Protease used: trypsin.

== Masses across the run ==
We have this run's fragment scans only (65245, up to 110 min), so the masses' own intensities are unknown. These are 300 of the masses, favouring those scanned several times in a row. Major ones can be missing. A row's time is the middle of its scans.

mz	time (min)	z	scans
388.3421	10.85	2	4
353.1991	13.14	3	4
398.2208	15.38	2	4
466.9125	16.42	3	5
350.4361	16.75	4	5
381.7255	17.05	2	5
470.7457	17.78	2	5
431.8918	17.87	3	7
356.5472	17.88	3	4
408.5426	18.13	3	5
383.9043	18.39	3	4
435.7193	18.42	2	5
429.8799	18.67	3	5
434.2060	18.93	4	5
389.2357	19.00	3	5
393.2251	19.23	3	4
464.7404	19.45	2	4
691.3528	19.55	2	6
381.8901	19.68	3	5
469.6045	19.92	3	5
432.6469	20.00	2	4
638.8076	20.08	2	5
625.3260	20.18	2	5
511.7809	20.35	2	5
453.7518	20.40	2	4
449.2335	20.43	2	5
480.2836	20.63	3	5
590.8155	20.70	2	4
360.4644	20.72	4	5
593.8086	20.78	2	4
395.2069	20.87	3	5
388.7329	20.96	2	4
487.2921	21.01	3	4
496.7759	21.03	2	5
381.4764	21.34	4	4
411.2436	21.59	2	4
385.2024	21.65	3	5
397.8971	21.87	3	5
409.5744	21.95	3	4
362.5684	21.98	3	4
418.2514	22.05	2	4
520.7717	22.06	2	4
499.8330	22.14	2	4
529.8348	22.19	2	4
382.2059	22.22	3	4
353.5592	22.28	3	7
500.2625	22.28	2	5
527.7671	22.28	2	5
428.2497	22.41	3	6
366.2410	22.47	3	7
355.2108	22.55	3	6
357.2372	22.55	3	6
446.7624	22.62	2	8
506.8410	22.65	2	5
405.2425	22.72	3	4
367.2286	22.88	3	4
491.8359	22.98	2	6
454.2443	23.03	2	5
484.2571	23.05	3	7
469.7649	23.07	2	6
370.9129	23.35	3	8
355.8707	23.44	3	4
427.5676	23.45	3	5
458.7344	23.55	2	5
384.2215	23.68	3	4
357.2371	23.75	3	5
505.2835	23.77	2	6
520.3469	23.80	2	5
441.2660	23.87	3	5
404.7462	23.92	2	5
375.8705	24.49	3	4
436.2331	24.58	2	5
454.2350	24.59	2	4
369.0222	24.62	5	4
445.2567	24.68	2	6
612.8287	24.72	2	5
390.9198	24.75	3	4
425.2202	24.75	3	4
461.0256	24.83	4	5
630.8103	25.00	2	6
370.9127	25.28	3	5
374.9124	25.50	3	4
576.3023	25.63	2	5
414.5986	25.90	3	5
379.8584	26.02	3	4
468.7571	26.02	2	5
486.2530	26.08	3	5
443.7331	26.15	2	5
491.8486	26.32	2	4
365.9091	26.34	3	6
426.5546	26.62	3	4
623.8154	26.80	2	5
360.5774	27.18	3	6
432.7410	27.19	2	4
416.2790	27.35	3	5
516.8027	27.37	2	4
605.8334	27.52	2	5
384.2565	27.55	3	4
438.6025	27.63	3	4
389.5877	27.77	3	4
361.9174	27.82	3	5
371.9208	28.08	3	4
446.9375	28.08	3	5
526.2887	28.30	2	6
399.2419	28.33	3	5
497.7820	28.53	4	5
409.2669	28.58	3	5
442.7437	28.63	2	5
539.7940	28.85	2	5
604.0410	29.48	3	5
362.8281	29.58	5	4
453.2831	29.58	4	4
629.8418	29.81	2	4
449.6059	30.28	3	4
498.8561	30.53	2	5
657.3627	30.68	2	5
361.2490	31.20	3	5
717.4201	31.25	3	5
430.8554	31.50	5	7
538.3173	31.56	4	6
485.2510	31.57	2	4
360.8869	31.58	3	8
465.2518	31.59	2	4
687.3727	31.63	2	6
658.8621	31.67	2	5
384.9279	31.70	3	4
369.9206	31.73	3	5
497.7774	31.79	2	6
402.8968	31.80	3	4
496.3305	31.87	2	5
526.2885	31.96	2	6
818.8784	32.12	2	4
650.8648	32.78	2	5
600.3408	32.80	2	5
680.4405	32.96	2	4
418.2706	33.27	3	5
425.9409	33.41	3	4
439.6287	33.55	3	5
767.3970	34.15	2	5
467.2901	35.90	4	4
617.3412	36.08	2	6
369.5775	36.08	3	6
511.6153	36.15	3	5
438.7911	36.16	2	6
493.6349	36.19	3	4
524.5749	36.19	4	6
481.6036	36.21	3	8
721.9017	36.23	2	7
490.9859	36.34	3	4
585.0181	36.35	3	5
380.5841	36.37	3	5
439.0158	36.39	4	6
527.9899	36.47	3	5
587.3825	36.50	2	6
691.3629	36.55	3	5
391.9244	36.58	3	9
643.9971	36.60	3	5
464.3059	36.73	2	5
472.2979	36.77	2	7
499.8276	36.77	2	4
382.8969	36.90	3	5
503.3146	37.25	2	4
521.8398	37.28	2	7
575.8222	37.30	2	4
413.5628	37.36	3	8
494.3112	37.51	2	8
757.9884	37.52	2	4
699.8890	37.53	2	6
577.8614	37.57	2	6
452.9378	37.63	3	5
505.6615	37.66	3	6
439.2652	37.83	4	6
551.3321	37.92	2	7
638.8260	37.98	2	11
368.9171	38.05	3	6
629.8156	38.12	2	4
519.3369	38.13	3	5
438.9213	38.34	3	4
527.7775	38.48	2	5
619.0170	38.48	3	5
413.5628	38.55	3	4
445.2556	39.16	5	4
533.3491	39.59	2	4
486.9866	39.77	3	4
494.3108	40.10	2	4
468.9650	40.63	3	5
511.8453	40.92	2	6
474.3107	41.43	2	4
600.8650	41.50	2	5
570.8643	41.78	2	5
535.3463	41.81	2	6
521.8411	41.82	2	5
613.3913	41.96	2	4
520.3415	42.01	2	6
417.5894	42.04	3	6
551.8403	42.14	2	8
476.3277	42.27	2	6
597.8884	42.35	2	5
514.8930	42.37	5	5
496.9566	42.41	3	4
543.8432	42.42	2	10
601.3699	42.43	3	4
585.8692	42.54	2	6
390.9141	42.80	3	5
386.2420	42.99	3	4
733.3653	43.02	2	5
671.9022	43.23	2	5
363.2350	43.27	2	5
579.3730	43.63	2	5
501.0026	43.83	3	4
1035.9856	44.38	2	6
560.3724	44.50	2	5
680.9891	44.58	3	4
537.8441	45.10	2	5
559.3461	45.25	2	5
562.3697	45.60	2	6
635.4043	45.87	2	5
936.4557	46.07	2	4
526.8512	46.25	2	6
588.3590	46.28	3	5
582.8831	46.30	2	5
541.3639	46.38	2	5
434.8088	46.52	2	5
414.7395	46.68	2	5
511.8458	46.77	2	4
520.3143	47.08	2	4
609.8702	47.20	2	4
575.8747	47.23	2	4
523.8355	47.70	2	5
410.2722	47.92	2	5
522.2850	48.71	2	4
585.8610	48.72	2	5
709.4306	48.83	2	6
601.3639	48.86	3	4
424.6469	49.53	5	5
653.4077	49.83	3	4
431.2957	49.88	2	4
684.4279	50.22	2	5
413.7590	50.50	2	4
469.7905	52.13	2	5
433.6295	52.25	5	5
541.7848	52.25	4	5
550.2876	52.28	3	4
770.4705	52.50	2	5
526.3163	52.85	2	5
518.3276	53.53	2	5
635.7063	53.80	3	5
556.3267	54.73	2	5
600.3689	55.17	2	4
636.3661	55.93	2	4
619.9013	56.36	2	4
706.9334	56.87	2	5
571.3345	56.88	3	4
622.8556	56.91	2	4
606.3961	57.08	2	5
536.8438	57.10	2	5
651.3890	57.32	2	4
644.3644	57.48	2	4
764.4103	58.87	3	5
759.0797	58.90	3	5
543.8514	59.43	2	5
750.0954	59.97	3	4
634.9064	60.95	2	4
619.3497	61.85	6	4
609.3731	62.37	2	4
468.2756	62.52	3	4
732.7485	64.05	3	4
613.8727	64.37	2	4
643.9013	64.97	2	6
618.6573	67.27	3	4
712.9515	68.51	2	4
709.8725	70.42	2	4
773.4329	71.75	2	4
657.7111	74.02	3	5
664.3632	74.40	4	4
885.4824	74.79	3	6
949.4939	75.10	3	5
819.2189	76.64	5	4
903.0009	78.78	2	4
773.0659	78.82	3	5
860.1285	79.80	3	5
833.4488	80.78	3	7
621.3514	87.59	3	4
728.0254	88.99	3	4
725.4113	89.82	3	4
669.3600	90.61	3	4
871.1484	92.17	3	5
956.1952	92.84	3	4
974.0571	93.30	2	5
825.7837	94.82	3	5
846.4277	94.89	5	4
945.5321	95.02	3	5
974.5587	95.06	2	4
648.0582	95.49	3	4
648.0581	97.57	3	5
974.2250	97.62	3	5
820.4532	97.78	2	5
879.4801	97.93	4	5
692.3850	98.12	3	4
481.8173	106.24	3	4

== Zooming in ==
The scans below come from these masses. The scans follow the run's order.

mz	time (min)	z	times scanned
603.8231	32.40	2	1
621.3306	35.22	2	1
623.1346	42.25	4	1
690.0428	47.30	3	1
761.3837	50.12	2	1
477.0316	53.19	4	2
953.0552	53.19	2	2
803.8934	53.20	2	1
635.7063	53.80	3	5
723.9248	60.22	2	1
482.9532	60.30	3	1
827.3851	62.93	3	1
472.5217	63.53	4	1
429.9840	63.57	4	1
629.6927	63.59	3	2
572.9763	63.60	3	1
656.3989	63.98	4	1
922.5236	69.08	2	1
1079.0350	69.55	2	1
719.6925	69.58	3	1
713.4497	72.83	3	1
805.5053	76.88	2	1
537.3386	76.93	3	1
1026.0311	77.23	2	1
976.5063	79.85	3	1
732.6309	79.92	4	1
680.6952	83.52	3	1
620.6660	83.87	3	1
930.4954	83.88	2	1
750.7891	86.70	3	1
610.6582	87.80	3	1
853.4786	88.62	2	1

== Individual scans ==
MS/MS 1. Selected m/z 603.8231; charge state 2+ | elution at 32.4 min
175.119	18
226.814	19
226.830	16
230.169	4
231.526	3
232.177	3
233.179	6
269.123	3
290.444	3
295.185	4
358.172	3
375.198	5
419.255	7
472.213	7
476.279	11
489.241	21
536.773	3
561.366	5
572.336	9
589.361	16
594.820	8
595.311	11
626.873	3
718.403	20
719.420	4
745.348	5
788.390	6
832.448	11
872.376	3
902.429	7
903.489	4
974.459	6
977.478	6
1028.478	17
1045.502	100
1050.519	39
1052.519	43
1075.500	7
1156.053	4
Peak assignments: {"y4": 489.241, "b4": 718.403, "y1": 175.119, "b3": 589.361, "p-NH3^2": 595.311, "b2": 476.279, "b5": 832.448, "b3-NH3": 572.336, "p-H2O^2": 594.820, "b1": 419.255, "y4-NH3": 472.213, "y7": 788.390, "a3": 561.366, "y3": 375.198, "b6": 903.489, "y3-NH3": 358.172}
Peptide: (tmtpro)-NGLENAER
Posterior probability: 0.99

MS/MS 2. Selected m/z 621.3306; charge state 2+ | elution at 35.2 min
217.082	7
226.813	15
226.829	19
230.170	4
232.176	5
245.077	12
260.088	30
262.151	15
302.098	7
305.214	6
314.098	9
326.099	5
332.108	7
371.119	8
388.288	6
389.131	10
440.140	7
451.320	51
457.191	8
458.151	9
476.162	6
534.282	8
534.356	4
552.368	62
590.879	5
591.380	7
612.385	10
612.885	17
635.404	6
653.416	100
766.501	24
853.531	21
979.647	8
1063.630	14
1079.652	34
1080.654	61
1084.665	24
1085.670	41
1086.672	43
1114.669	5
Peak assignments: {"y3": 653.416, "y2": 552.368, "y1": 451.320, "b3": 260.088, "y4": 766.501, "y5": 853.531, "DE internal": 245.077, "b4": 389.131, "DES-H2O internal": 314.098, "b5-H2O": 458.151, "b4-H2O": 371.119, "DES internal": 332.108, "ES internal": 217.082, "GDE internal": 302.098, "y3-H2O": 635.404, "intact tag": 305.214, "b5": 476.162, "y2-H2O": 534.356}
Peptide: SGDESLTTK(tmtpro)
Posterior probability: 0.99

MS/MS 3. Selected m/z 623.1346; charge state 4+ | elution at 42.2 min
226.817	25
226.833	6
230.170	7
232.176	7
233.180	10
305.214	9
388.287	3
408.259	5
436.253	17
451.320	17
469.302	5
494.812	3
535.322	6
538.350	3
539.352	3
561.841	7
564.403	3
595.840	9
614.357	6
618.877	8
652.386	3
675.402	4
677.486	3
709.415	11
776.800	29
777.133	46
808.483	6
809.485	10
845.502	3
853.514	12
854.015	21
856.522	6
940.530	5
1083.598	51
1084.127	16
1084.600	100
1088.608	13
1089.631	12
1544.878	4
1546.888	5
Peak assignments: {"y1": 451.320, "intact tag": 305.214, "p-NH3^4": 618.877, "b5^2": 561.841, "b3^2": 469.302, "b7^2": 675.402}
Peptide: (tmtpro)-K(tmtpro)AEGQLNEQK(tmtpro)K(tmtpro)
Posterior probability: 0.90

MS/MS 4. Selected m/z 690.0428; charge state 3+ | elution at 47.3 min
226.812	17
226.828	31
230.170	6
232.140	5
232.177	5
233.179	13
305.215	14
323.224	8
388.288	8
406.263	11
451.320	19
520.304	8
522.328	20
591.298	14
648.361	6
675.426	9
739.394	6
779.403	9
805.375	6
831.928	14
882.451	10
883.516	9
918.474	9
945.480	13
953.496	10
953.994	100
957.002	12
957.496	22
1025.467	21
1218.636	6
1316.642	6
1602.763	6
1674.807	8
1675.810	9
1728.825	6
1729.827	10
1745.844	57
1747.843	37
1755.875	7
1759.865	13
Peak assignments: {"b7": 1025.467, "y3^2": 522.328, "y1": 451.320, "intact tag": 305.215, "y9^2": 831.928, "b1": 406.263, "b5": 779.403, "b2": 520.304, "y7^2": 739.394, "b4": 648.361}
Peptide: (tmtpro)-TNAGMMDC(cam)K(tmtpro)K(tmtpro)
Posterior probability: 0.99

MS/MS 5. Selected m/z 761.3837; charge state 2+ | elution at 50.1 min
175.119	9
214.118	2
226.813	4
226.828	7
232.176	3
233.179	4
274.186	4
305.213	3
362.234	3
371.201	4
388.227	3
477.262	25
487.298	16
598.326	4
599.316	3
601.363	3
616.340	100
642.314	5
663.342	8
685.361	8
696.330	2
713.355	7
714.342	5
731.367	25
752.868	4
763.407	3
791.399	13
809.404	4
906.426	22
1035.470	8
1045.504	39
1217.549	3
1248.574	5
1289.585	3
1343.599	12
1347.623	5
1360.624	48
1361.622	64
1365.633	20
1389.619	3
Peak assignments: {"y5": 616.340, "y8": 1045.504, "b2": 477.262, "y6": 731.367, "b5": 906.426, "y4": 487.298, "b4": 791.399, "y1": 175.119, "b3": 663.342, "b6": 1035.470, "y6-H2O": 713.355, "y6-NH3": 714.342, "b8": 1248.574, "y3-NH3": 371.201, "y5-H2O": 598.326, "y2": 274.186, "p-NH3^2": 752.868, "b1": 362.234, "intact tag": 305.213, "y5-NH3": 599.316, "y3": 388.227, "a4": 763.407, "VN internal": 214.118}
Peptide: (tmtpro)-GDWQN(deam)EVNVR
Posterior probability: 0.99

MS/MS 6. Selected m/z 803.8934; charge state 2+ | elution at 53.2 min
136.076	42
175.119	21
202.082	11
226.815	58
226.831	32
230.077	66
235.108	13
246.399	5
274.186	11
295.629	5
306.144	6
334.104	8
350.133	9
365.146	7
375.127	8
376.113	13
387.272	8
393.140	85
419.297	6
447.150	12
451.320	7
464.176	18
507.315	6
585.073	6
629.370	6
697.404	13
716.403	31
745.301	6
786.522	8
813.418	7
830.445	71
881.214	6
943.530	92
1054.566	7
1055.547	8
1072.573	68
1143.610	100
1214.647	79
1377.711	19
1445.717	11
Peak assignments: {"y10": 1143.610, "y8": 943.530, "b3": 393.140, "y11": 1214.647, "y7": 830.445, "y9": 1072.573, "b2": 230.077, "Y immonium": 136.076, "y6": 716.403, "y1": 175.119, "y12": 1377.711, "b4": 464.176, "b3-NH3": 376.113, "YA internal": 235.108, "b4-NH3": 447.150, "y2": 274.186, "a2": 202.082, "DYA internal": 350.133, "b3-H2O": 375.127, "y3": 387.272, "y9-NH3": 1055.547, "a3": 365.146, "y7-NH3": 813.418, "y9-H2O": 1054.566, "YAA internal": 306.144, "y5": 629.370}
Peptide: NDYAAELNSNQLVR
Posterior probability: 0.99

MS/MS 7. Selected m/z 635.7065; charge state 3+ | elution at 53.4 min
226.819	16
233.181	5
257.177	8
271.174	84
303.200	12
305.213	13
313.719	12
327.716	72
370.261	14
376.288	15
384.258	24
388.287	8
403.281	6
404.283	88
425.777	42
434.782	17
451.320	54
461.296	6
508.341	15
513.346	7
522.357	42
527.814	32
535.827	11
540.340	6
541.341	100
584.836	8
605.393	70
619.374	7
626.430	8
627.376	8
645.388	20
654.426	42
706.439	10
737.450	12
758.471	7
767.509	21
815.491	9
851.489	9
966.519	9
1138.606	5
Peak assignments: {"b2": 541.341, "b1": 404.283, "b2^2": 271.174, "b3^2": 327.716, "y1": 451.320, "b3": 654.426, "b5-H2O^2": 425.777, "y2": 522.357, "b7^2": 527.814, "b4^2": 384.258, "b4": 767.509, "b5^2": 434.782, "a1": 376.288, "intact tag": 305.213, "y4": 737.450, "y5": 851.489, "y6": 966.519, "a3": 626.430, "b8^2": 584.836, "a2": 513.346, "y3-NH3": 619.374, "b6-H2O^2": 461.296, "y8": 1138.606}
Peptide: (tmtpro)-VHLITADNTNAK(tmtpro)
Posterior probability: 0.99

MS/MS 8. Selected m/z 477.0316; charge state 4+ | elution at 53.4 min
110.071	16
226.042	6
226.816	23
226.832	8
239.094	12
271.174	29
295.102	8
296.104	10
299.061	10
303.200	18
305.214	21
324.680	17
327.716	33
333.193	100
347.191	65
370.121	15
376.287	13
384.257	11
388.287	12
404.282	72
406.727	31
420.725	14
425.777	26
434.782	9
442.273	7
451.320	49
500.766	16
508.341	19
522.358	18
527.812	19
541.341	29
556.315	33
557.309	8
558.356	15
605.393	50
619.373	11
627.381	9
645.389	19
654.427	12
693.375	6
Same neutral mass as scan 7, at another charge and at about the same time. The peaks in common include that scan's b2^2, b3, b3^2, b4^2, b5^2, b7^2, y1 and y2.
Peak assignments: {"b1": 404.282, "y1": 451.320, "b3^2": 327.716, "b2^2": 271.174, "b2": 541.341, "b5-H2O^2": 425.777, "intact tag": 305.214, "b7^2": 527.812, "y2": 522.358, "H immonium": 110.071, "a1": 376.287, "b3": 654.427, "b4^2": 384.257, "y3-NH3": 619.373, "b5^2": 434.782}
Peptide: (tmtpro)-VHLITADNTNAK(tmtpro)
Posterior probability: 0.99

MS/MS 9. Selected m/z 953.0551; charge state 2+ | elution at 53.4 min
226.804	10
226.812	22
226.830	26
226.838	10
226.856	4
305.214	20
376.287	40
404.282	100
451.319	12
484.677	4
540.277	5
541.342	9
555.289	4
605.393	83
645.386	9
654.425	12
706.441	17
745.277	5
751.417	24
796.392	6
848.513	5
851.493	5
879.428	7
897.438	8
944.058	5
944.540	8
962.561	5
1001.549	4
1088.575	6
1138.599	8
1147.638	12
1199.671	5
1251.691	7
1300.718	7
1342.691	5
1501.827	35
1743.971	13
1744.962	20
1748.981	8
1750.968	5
Same neutral mass as scan 8, at another charge and at about the same time. Recurring here: scan 8's b1, b2, b3 and y1.
Peak assignments: {"b1": 404.282, "a1": 376.287, "y11": 1501.827, "y11^2": 751.417, "intact tag": 305.214, "b3": 654.425, "y1": 451.319, "b2": 541.342, "y8": 1138.599, "p-NH3^2": 944.540, "y9": 1251.691, "y5": 851.493, "p-H2O^2": 944.058}
Peptide: (tmtpro)-VHLITADNTNAK(tmtpro)
Posterior probability: 0.99

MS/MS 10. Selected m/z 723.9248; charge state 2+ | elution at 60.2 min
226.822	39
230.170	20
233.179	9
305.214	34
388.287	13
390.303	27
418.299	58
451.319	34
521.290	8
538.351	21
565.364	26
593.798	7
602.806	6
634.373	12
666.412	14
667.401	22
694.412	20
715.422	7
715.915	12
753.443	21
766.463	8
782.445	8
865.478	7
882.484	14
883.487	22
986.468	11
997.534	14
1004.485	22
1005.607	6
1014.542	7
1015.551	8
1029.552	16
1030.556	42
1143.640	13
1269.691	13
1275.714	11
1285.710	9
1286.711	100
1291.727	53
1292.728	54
Peak assignments: {"b1": 418.299, "intact tag": 305.214, "y1": 451.319, "a1": 390.303, "b2": 565.364, "y4": 753.443, "b3": 694.412, "y6": 1029.552, "y3": 666.412, "b5": 882.484}
Peptide: (tmtpro)-IFESTNK(tmtpro)
Posterior probability: 0.99

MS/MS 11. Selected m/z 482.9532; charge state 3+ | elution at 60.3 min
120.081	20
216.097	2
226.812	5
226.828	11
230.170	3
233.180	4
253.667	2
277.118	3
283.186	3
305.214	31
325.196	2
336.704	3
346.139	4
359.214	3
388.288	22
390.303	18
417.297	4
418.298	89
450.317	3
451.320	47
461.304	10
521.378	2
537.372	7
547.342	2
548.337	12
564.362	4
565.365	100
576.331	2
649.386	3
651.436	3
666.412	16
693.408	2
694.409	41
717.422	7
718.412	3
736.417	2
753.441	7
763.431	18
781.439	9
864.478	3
Same neutral mass as scan 10, in a different charge state and at about the same time. Recurring here: scan 10's b1, b2, b3, y1, y3 and y4.
Peak assignments: {"b2": 565.365, "b1": 418.298, "y1": 451.320, "b3": 694.409, "intact tag": 305.214, "F immonium": 120.081, "b4-H2O": 763.431, "a1": 390.303, "y3": 666.412, "y2-NH3": 548.337, "b4": 781.439, "y4": 753.441, "a2": 537.372, "FE internal": 277.118, "b5-H2O": 864.478, "y3-NH3": 649.386, "y2^2": 283.186, "TN internal": 216.097, "y4-NH3": 736.417, "y3-NH3^2": 325.196}
Peptide: (tmtpro)-IFESTNK(tmtpro)
Posterior probability: 0.99

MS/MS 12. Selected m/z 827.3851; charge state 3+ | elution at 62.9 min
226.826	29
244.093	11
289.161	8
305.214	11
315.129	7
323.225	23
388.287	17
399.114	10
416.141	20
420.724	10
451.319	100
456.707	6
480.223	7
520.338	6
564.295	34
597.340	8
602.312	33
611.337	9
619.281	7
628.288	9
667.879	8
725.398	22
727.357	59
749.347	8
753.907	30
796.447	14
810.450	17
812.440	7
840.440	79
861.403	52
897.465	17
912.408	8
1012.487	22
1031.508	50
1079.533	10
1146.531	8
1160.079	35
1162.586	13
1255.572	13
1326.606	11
Peak assignments: {"y1": 451.319, "b5": 840.440, "b4": 727.357, "b3": 564.295, "y2": 602.312, "b7": 1012.487, "GDQD internal": 416.141, "b6": 897.465, "b9": 1255.572, "b10": 1326.606, "DQ internal": 244.093, "intact tag": 305.214, "y3": 749.347, "y4": 912.408, "a5": 812.440, "QDA internal": 315.129, "y4^2": 456.707}
Peptide: (tmtpro)-GSDYIGDQDAIEYM(ox)C(triox)K(tmtpro)
Posterior probability: 0.90

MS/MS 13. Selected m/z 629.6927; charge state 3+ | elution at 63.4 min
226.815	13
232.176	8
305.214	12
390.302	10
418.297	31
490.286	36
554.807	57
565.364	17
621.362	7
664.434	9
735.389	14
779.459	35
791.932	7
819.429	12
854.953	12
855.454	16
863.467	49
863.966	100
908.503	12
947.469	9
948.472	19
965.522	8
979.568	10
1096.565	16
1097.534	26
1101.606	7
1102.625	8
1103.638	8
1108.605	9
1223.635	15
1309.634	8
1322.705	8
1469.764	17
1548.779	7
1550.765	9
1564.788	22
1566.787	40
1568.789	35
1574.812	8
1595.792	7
Peak assignments: {"y7^2": 554.807, "y6^2": 490.286, "b4": 779.459, "b1": 418.297, "b2": 565.364, "y10": 1469.764, "y8": 1223.635, "y10^2": 735.389, "intact tag": 305.214, "b5": 908.503, "a1": 390.302, "y6": 979.568, "y7": 1108.605, "b3": 664.434, "y9": 1322.705, "b6": 965.522}
Peptide: (tmtpro)-IFVDEGPSMK(tmtpro)R
Posterior probability: 0.99

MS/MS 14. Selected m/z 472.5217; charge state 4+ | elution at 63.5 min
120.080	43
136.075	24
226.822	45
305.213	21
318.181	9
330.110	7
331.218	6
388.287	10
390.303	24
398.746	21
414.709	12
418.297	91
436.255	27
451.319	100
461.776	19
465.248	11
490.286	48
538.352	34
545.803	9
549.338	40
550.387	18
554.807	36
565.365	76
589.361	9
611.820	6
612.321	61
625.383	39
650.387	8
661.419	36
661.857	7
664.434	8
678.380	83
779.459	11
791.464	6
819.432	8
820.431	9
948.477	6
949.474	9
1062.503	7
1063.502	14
Same neutral mass as scan 13, in a different charge state and at about the same time. Shared peaks include scan 13's b1, b2, b3, b4, y6^2 and y7^2.
Peak assignments: {"b1": 418.297, "b2": 565.365, "y8^2": 612.321, "y6^2": 490.286, "F immonium": 120.080, "y7^2": 554.807, "a1": 390.303, "intact tag": 305.213, "y5^2": 461.776, "b4": 779.459, "y7-H2O^2": 545.803, "b3": 664.434, "y9^2": 661.857}
Peptide: (tmtpro)-IFVDEGPSMK(tmtpro)R
Posterior probability: 0.99

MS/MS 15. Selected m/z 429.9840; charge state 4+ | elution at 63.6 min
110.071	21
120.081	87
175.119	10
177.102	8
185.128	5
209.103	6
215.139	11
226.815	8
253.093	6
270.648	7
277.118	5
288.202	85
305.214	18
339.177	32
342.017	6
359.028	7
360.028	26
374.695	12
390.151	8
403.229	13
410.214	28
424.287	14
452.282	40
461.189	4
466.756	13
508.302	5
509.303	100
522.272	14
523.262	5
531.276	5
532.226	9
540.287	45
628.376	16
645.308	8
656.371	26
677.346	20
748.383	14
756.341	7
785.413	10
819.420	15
Peak assignments: {"b2": 509.303, "F immonium": 120.081, "y2": 288.202, "y4": 540.287, "b1": 452.282, "y5^2": 339.177, "y7^2": 410.214, "b3": 656.371, "H immonium": 110.071, "y5": 677.346, "intact tag": 305.214, "a3": 628.376, "y7": 819.420, "y4-H2O": 522.272, "y6": 748.383, "a1": 424.287, "y8^2": 466.756, "y3": 403.229, "y6^2": 374.695, "y1": 175.119, "b4": 785.413, "HHD internal": 390.151, "y4^2": 270.648, "HD internal": 253.093, "AH internal": 209.103, "y4-NH3": 523.262, "y9^2": 531.276, "FE internal": 277.118, "LA internal": 185.128, "AHHD internal": 461.189}
Peptide: (tmtpro)-FGFELAAHHDLR
Posterior probability: 0.99

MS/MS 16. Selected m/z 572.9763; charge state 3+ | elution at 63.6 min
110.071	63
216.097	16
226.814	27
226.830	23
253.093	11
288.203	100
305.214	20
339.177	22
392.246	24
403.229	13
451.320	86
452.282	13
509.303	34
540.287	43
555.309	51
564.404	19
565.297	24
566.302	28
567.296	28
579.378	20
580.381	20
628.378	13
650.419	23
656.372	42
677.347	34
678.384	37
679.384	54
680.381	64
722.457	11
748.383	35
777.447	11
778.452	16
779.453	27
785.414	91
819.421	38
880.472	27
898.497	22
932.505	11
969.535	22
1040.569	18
Same neutral mass as scan 15, in a different charge state and at about the same time. The peaks in common include scan 15's b4, y2, y3, y4, y5, y5^2, y6 and y7.
Peak assignments: {"y2": 288.203, "b4": 785.414, "H immonium": 110.071, "y4": 540.287, "b3": 656.372, "y7": 819.421, "y6": 748.383, "b2": 509.303, "y5": 677.347, "p-NH3^3": 567.296, "b5": 898.497, "y5^2": 339.177, "b6": 969.535, "intact tag": 305.214, "b7": 1040.569, "b1": 452.282, "y3": 403.229, "a3": 628.378, "y8": 932.505, "HD internal": 253.093}
Peptide: (tmtpro)-FGFELAAHHDLR
Posterior probability: 0.99

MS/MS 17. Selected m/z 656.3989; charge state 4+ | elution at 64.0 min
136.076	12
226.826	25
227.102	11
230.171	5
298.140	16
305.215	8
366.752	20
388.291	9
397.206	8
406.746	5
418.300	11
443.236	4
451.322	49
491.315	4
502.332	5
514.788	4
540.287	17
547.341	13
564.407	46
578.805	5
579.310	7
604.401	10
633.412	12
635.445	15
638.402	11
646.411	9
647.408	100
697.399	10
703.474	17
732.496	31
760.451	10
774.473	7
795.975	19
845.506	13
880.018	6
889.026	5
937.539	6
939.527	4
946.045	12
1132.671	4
Peak assignments: {"b7^2": 647.408, "y1": 451.322, "y2": 564.407, "y4": 732.496, "y4^2": 366.752, "b10^2": 795.975, "PEA internal": 298.140, "y3": 635.445, "b11^2": 845.506, "b2": 547.341, "b13^2": 946.045, "b1": 418.300, "b7-H2O^2": 638.402, "PE internal": 227.102, "b9^2": 760.451, "b3": 646.411, "PEAV internal": 397.206, "intact tag": 305.215, "b5": 774.473, "b13-NH3^2": 937.539, "b12-H2O^2": 880.018, "b12^2": 889.026}
Peptide: (tmtpro)-IEVGASK(tmtpro)PEAVSNPALK(tmtpro)
Posterior probability: 0.99

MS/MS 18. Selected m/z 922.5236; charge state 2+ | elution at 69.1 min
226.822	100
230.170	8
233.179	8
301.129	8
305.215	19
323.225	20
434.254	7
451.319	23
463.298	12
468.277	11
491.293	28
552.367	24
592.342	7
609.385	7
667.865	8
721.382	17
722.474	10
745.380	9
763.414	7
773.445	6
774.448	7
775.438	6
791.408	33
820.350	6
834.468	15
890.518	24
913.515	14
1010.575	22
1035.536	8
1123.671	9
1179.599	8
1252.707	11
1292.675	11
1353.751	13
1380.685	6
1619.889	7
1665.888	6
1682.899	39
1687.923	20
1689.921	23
Peak assignments: {"b1": 491.293, "y2": 552.367, "y1": 451.319, "y8": 1010.575, "intact tag": 305.215, "b3": 721.382, "b4": 834.468, "p-H2O^2": 913.515, "y11": 1353.751, "a1": 463.298, "y10": 1252.707, "b10": 1292.675, "y4": 722.474, "y9": 1123.671, "b7": 1035.536, "b9": 1179.599, "b2": 592.342}
Peptide: (tmtpro)-WTELSGGSGITK(tmtpro)
Posterior probability: 0.99

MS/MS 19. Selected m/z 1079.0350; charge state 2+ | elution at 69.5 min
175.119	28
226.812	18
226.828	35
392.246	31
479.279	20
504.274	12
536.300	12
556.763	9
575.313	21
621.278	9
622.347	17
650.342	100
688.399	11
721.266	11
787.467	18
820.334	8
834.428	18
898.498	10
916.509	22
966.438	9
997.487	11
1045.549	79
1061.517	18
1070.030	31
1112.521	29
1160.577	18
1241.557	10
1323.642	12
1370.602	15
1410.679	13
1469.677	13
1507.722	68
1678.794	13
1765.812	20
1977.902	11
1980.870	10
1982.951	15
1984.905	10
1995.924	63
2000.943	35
Peak assignments: {"b4": 650.342, "y9": 1045.549, "y13": 1507.722, "p-H2O^2": 1070.030, "b1": 392.246, "b8": 1112.521, "y1": 175.119, "y8": 916.509, "y5": 575.313, "b2": 479.279, "y16": 1765.812, "y7": 787.467, "b6": 834.428, "y10": 1160.577, "a4": 622.347, "b16": 1982.951, "b10": 1370.602, "y15": 1678.794, "b11": 1469.677, "y12": 1410.679, "y4": 504.274, "y11": 1323.642, "b3": 536.300, "PSYDEE internal": 721.266, "y6": 688.399, "b7": 997.487, "y8-H2O": 898.498, "b9": 1241.557}
Peptide: (tmtpro)-SSGNPSYDEEVLATIDR
Posterior probability: 0.99

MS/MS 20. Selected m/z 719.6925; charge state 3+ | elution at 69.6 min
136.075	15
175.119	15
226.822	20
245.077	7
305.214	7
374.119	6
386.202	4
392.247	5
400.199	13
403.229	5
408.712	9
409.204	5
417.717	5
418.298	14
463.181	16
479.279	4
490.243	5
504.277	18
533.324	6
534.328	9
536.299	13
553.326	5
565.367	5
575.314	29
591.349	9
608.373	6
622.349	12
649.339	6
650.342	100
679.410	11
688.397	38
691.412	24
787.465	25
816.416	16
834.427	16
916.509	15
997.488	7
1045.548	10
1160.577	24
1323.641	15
The same neutral mass as scan 19, in a different charge state and at about the same time. The peaks in common include that scan's y4, y5, y6, y7, y8, y9, y10 and y11.
Peak assignments: {"b4": 650.342, "y6": 688.397, "y5": 575.314, "y7": 787.465, "y10": 1160.577, "y4": 504.277, "PSYD internal": 463.181, "b6-H2O": 816.416, "b6": 834.427, "y11": 1323.641, "y8": 916.509, "y1": 175.119, "Y immonium": 136.075, "b3": 536.299, "a4": 622.349, "y9": 1045.548, "intact tag": 305.214, "DE internal": 245.077, "b7": 997.488, "DEE internal": 374.119, "b1": 392.247, "y3": 403.229, "b2": 479.279, "y3-NH3": 386.202}
Peptide: (tmtpro)-SSGNPSYDEEVLATIDR
Posterior probability: 0.99

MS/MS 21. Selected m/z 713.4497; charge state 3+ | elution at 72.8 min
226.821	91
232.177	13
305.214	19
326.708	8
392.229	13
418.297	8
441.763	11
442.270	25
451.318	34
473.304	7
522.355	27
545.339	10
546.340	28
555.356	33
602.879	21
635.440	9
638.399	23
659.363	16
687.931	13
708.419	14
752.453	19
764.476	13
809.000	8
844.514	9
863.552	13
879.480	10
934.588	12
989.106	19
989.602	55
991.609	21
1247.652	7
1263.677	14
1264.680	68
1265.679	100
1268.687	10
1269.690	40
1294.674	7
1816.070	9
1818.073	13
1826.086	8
Peak assignments: {"y1": 451.318, "b5^2": 546.340, "y2": 522.355, "b7^2": 638.399, "b6^2": 602.879, "b9^2": 752.453, "intact tag": 305.214, "b4": 659.363, "y4": 764.476, "b8^2": 687.931, "y5": 863.552, "y6": 934.588, "b11^2": 844.514, "y3": 635.440, "b10^2": 809.000, "b2": 473.304}
Peptide: (tmtpro)-PAADK(tmtpro)LAVELAK(tmtpro)
Posterior probability: 0.99

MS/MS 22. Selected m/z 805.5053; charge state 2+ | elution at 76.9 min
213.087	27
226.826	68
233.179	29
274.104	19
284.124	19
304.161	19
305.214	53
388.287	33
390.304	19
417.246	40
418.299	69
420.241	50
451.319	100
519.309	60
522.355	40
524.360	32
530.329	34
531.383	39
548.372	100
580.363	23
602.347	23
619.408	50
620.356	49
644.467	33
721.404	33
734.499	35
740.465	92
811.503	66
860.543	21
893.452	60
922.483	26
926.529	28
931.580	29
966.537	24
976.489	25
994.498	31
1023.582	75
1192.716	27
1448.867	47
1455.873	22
Peak assignments: {"y1": 451.319, "b1": 418.299, "intact tag": 305.214, "b2": 531.383, "b3": 644.467, "b6": 931.580, "y8": 1192.716, "y6": 966.537, "y2": 580.363, "b5": 860.543, "a1": 390.304}
Peptide: (tmtpro)-ILLSEAVEK(tmtpro)
Posterior probability: 0.99

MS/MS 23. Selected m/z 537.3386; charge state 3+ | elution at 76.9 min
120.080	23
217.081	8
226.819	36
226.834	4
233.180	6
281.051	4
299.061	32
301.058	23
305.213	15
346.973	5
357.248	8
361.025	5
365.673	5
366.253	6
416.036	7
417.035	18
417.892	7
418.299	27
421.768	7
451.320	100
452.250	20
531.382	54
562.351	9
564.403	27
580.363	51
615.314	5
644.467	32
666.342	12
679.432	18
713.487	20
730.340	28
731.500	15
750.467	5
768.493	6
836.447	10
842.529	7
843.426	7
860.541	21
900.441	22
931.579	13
The same neutral mass as scan 22, at another charge and at about the same time. Shared peaks include scan 22's b1, b2, b3, b5, b6, y1 and y2.
Peak assignments: {"y1": 451.320, "b2": 531.382, "y2": 580.363, "b3": 644.467, "b1": 418.299, "b5": 860.541, "b4-H2O": 713.487, "y3": 679.432, "intact tag": 305.213, "b4": 731.500, "b6": 931.579, "y2-H2O": 562.351, "SE internal": 217.081, "b5-H2O": 842.529, "y4": 750.467}
Peptide: (tmtpro)-ILLSEAVEK(tmtpro)
Posterior probability: 0.99

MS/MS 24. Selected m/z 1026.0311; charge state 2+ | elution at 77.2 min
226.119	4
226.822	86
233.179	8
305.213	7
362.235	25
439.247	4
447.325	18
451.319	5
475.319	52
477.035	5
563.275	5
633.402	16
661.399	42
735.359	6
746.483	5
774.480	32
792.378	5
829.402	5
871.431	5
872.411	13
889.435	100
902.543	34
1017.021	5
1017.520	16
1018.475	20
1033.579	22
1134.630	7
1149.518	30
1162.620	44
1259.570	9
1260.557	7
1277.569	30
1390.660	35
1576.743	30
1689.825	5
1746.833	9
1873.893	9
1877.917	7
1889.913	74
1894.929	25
Peak assignments: {"y9": 889.435, "b2": 475.319, "b7": 1162.620, "b3": 661.399, "y13": 1390.660, "b5": 902.543, "b4": 774.480, "y12": 1277.569, "y11": 1149.518, "y14": 1576.743, "b1": 362.235, "b6": 1033.579, "y10": 1018.475, "a2": 447.325, "a3": 633.402, "p-NH3^2": 1017.520, "y9-NH3": 872.411, "y12-H2O": 1259.570, "y12-NH3": 1260.557, "a7": 1134.630, "intact tag": 305.213, "y7": 735.359, "p-H2O^2": 1017.021, "y9-H2O": 871.431, "y15": 1689.825, "a4": 746.483, "y8": 792.378, "y5": 563.275, "PGA internal": 226.119}
Peptide: (tmtpro)-GLWLQMEPGATASTER
Posterior probability: 0.99

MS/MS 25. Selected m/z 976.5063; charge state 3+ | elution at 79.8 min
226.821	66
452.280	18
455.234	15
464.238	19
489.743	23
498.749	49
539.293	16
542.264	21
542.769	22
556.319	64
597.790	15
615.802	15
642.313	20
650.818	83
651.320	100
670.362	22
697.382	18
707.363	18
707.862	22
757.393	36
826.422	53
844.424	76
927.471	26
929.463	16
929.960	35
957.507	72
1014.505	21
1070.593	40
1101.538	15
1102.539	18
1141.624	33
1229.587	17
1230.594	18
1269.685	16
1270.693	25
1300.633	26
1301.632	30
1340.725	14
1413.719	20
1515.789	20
Peak assignments: {"y8": 844.424, "y9": 957.507, "y5": 556.319, "b5": 826.422, "y10": 1070.593, "y7": 757.393, "y11": 1141.624, "b10 iso1": 1301.632, "b6": 927.471, "b10": 1300.633, "y12 iso1": 1270.693, "y6": 670.362, "b7": 1014.505, "b11": 1413.719, "b1": 452.280, "b4": 697.382, "b8 iso1": 1102.539, "b9 iso1": 1230.594, "b9": 1229.587, "y5-NH3": 539.293, "y12": 1269.685, "b8": 1101.538, "y13": 1340.725}
Peptide: (tmtpro)-FTGSETSSQALSSAQAIISSNPGLNR
Posterior probability: 0.99

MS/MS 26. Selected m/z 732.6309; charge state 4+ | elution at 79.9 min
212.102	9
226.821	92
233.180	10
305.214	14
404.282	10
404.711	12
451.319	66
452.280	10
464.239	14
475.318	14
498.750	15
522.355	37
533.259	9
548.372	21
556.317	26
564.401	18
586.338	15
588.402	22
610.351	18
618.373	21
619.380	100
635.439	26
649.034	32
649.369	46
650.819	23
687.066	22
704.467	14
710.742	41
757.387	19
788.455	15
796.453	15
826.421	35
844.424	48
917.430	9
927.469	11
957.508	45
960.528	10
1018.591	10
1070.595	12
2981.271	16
Same neutral mass as scan 25, at another charge and at about the same time. Shared peaks include scan 25's b1, b5, b6, y5, y7, y8, y9 and y10.
Peak assignments: {"y8": 844.424, "y9": 957.508, "b5": 826.421, "y5": 556.317, "y7": 757.387, "b3": 610.351, "intact tag": 305.214, "y10": 1070.595, "b6": 927.469, "b1": 452.280}
Peptide: (tmtpro)-FTGSETSSQALSSAQAIISSNPGLNR
Posterior probability: 0.90

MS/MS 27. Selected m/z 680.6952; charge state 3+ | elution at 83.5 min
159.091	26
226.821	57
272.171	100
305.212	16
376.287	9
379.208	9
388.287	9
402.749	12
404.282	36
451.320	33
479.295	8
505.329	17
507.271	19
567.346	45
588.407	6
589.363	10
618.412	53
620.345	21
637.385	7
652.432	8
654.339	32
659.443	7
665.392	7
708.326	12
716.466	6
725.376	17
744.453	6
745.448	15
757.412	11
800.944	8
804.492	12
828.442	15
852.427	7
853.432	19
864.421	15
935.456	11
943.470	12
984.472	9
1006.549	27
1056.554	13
Peak assignments: {"y2": 272.171, "b3": 618.412, "b1": 404.282, "b6": 1006.549, "W immonium": 159.091, "b2": 505.329, "intact tag": 305.212, "y8": 864.421, "y6": 708.326, "b4": 804.492, "y9": 935.456, "a1": 376.287}
Peptide: (tmtpro)-VTIWSDVAGVYSADPR
Posterior probability: 0.99
Further peaks fit a co-eluting peptide: (tmtpro)-SDFAQMLDAHANFLR/3 at m/z 680.68, with b2 507.271, y5 620.345, b3 654.339, b4 725.376, y6 757.412, y7 828.442, b5 853.432, y8 943.470, b6 984.472, y9 1056.554

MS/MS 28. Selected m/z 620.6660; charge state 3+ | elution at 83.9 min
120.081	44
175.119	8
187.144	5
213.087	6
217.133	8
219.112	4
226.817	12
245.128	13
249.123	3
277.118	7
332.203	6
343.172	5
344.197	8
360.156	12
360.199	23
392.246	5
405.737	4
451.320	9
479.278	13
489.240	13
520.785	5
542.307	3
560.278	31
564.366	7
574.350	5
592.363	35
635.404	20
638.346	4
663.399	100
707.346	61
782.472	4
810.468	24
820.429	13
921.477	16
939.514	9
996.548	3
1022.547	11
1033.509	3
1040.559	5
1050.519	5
Peak assignments: {"b4": 663.399, "y6": 707.346, "F immonium": 120.081, "b3": 592.363, "y5": 560.278, "b5": 810.468, "y3": 360.199, "a4": 635.404, "y8": 921.477, "b2": 479.278, "y7": 820.429, "y4": 489.240, "b7-H2O": 1022.547, "b6": 939.514, "y1": 175.119, "FE internal": 277.118, "a3": 564.366, "y9": 1050.519, "b1": 392.246, "b3-H2O": 574.350, "b7": 1040.559, "y3-NH3": 343.172, "a5": 782.472, "AF internal": 219.112, "FE-CO internal": 249.123}
Peptide: (tmtpro)-SSLAFETLFAEGQR
Posterior probability: 0.99

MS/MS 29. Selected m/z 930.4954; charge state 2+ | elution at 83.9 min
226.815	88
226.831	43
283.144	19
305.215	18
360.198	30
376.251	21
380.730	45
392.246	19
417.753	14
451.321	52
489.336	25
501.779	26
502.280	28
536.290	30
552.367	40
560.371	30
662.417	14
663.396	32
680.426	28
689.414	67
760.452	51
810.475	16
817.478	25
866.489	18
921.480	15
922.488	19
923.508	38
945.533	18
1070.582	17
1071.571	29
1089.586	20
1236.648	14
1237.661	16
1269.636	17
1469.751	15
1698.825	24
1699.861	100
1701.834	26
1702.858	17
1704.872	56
Same neutral mass as scan 28, at another charge and at about the same time. Shared peaks include that scan's b1, b4, b5, y3 and y8.
Peak assignments: {"b4": 663.396, "y3": 360.198, "b1": 392.246, "intact tag": 305.215, "b5": 810.475, "y8": 921.480}
Peptide: (tmtpro)-SSLAFETLFAEGQR
Posterior probability: 0.90

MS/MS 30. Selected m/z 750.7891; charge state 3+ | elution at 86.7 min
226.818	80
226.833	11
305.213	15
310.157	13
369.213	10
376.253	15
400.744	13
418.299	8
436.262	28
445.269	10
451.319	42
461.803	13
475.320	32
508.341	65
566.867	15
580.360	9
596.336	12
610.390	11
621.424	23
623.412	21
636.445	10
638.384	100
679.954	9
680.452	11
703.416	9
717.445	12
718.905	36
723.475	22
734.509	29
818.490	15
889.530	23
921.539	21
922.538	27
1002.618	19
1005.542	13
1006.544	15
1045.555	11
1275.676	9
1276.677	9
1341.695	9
Peak assignments: {"y2": 508.341, "y1": 451.319, "y4": 734.509, "b6": 889.530, "y3": 621.424, "b7": 1002.618, "intact tag": 305.213, "b5": 818.490, "b4": 717.445, "b1": 418.299}
Peptide: (tmtpro)-IVEATALTDGQILIGK(tmtpro)
Posterior probability: 0.99

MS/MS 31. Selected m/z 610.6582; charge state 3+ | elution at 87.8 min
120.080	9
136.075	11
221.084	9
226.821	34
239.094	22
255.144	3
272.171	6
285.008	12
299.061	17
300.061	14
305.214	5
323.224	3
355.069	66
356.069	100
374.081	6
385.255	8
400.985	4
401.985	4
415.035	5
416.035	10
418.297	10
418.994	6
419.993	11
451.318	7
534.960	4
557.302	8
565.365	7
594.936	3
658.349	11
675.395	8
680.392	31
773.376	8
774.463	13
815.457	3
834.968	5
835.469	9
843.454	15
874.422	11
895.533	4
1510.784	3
Peak assignments: {"b3": 680.392, "b4": 843.454, "Y immonium": 136.075, "y8": 874.422, "y6": 658.349, "b1": 418.297, "F immonium": 120.080, "y3": 385.255, "y5": 557.302, "y7": 773.376, "b2": 565.365, "y2": 272.171, "intact tag": 305.214, "y2-NH3": 255.144, "a4": 815.457}
Peptide: (tmtpro)-LFDYLTDTGN(deam)LPR
Posterior probability: 0.98

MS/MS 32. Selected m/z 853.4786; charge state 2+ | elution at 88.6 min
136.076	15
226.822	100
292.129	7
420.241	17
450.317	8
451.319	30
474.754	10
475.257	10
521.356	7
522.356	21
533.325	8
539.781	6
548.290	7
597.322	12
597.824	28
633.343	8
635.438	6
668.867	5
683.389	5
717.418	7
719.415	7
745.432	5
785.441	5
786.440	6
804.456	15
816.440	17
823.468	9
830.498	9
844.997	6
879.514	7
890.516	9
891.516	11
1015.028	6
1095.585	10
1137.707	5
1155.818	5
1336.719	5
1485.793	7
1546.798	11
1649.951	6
Peak assignments: no assignments
Peptide: no reliable match

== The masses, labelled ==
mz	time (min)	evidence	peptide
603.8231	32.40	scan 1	(tmtpro)-NGLENAER
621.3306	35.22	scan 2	SGDESLTTK(tmtpro)
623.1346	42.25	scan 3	(tmtpro)-K(tmtpro)AEGQLNEQK(tmtpro)K(tmtpro)
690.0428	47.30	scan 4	(tmtpro)-TNAGMMDC(cam)K(tmtpro)K(tmtpro)
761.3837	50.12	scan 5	(tmtpro)-GDWQN(deam)EVNVR
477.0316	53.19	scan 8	(tmtpro)-VHLITADNTNAK(tmtpro)
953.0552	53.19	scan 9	(tmtpro)-VHLITADNTNAK(tmtpro)
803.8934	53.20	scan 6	NDYAAELNSNQLVR
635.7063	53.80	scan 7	(tmtpro)-VHLITADNTNAK(tmtpro)
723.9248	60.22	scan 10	(tmtpro)-IFESTNK(tmtpro)
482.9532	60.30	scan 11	(tmtpro)-IFESTNK(tmtpro)
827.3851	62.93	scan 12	(tmtpro)-GSDYIGDQDAIEYM(ox)C(triox)K(tmtpro)
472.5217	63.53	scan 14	(tmtpro)-IFVDEGPSMK(tmtpro)R
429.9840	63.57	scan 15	(tmtpro)-FGFELAAHHDLR
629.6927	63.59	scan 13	(tmtpro)-IFVDEGPSMK(tmtpro)R
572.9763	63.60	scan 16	(tmtpro)-FGFELAAHHDLR
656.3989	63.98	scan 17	(tmtpro)-IEVGASK(tmtpro)PEAVSNPALK(tmtpro)
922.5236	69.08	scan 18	(tmtpro)-WTELSGGSGITK(tmtpro)
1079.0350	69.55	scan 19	(tmtpro)-SSGNPSYDEEVLATIDR
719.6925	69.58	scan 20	(tmtpro)-SSGNPSYDEEVLATIDR
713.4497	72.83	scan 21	(tmtpro)-PAADK(tmtpro)LAVELAK(tmtpro)
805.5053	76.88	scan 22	(tmtpro)-ILLSEAVEK(tmtpro)
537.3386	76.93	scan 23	(tmtpro)-ILLSEAVEK(tmtpro)
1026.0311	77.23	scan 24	(tmtpro)-GLWLQMEPGATASTER
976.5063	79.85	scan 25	(tmtpro)-FTGSETSSQALSSAQAIISSNPGLNR
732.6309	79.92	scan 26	(tmtpro)-FTGSETSSQALSSAQAIISSNPGLNR
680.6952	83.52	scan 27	(tmtpro)-VTIWSDVAGVYSADPR
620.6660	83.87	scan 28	(tmtpro)-SSLAFETLFAEGQR
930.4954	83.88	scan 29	(tmtpro)-SSLAFETLFAEGQR
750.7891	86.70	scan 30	(tmtpro)-IVEATALTDGQILIGK(tmtpro)
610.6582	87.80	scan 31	(tmtpro)-LFDYLTDTGN(deam)LPR
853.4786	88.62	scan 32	not assigned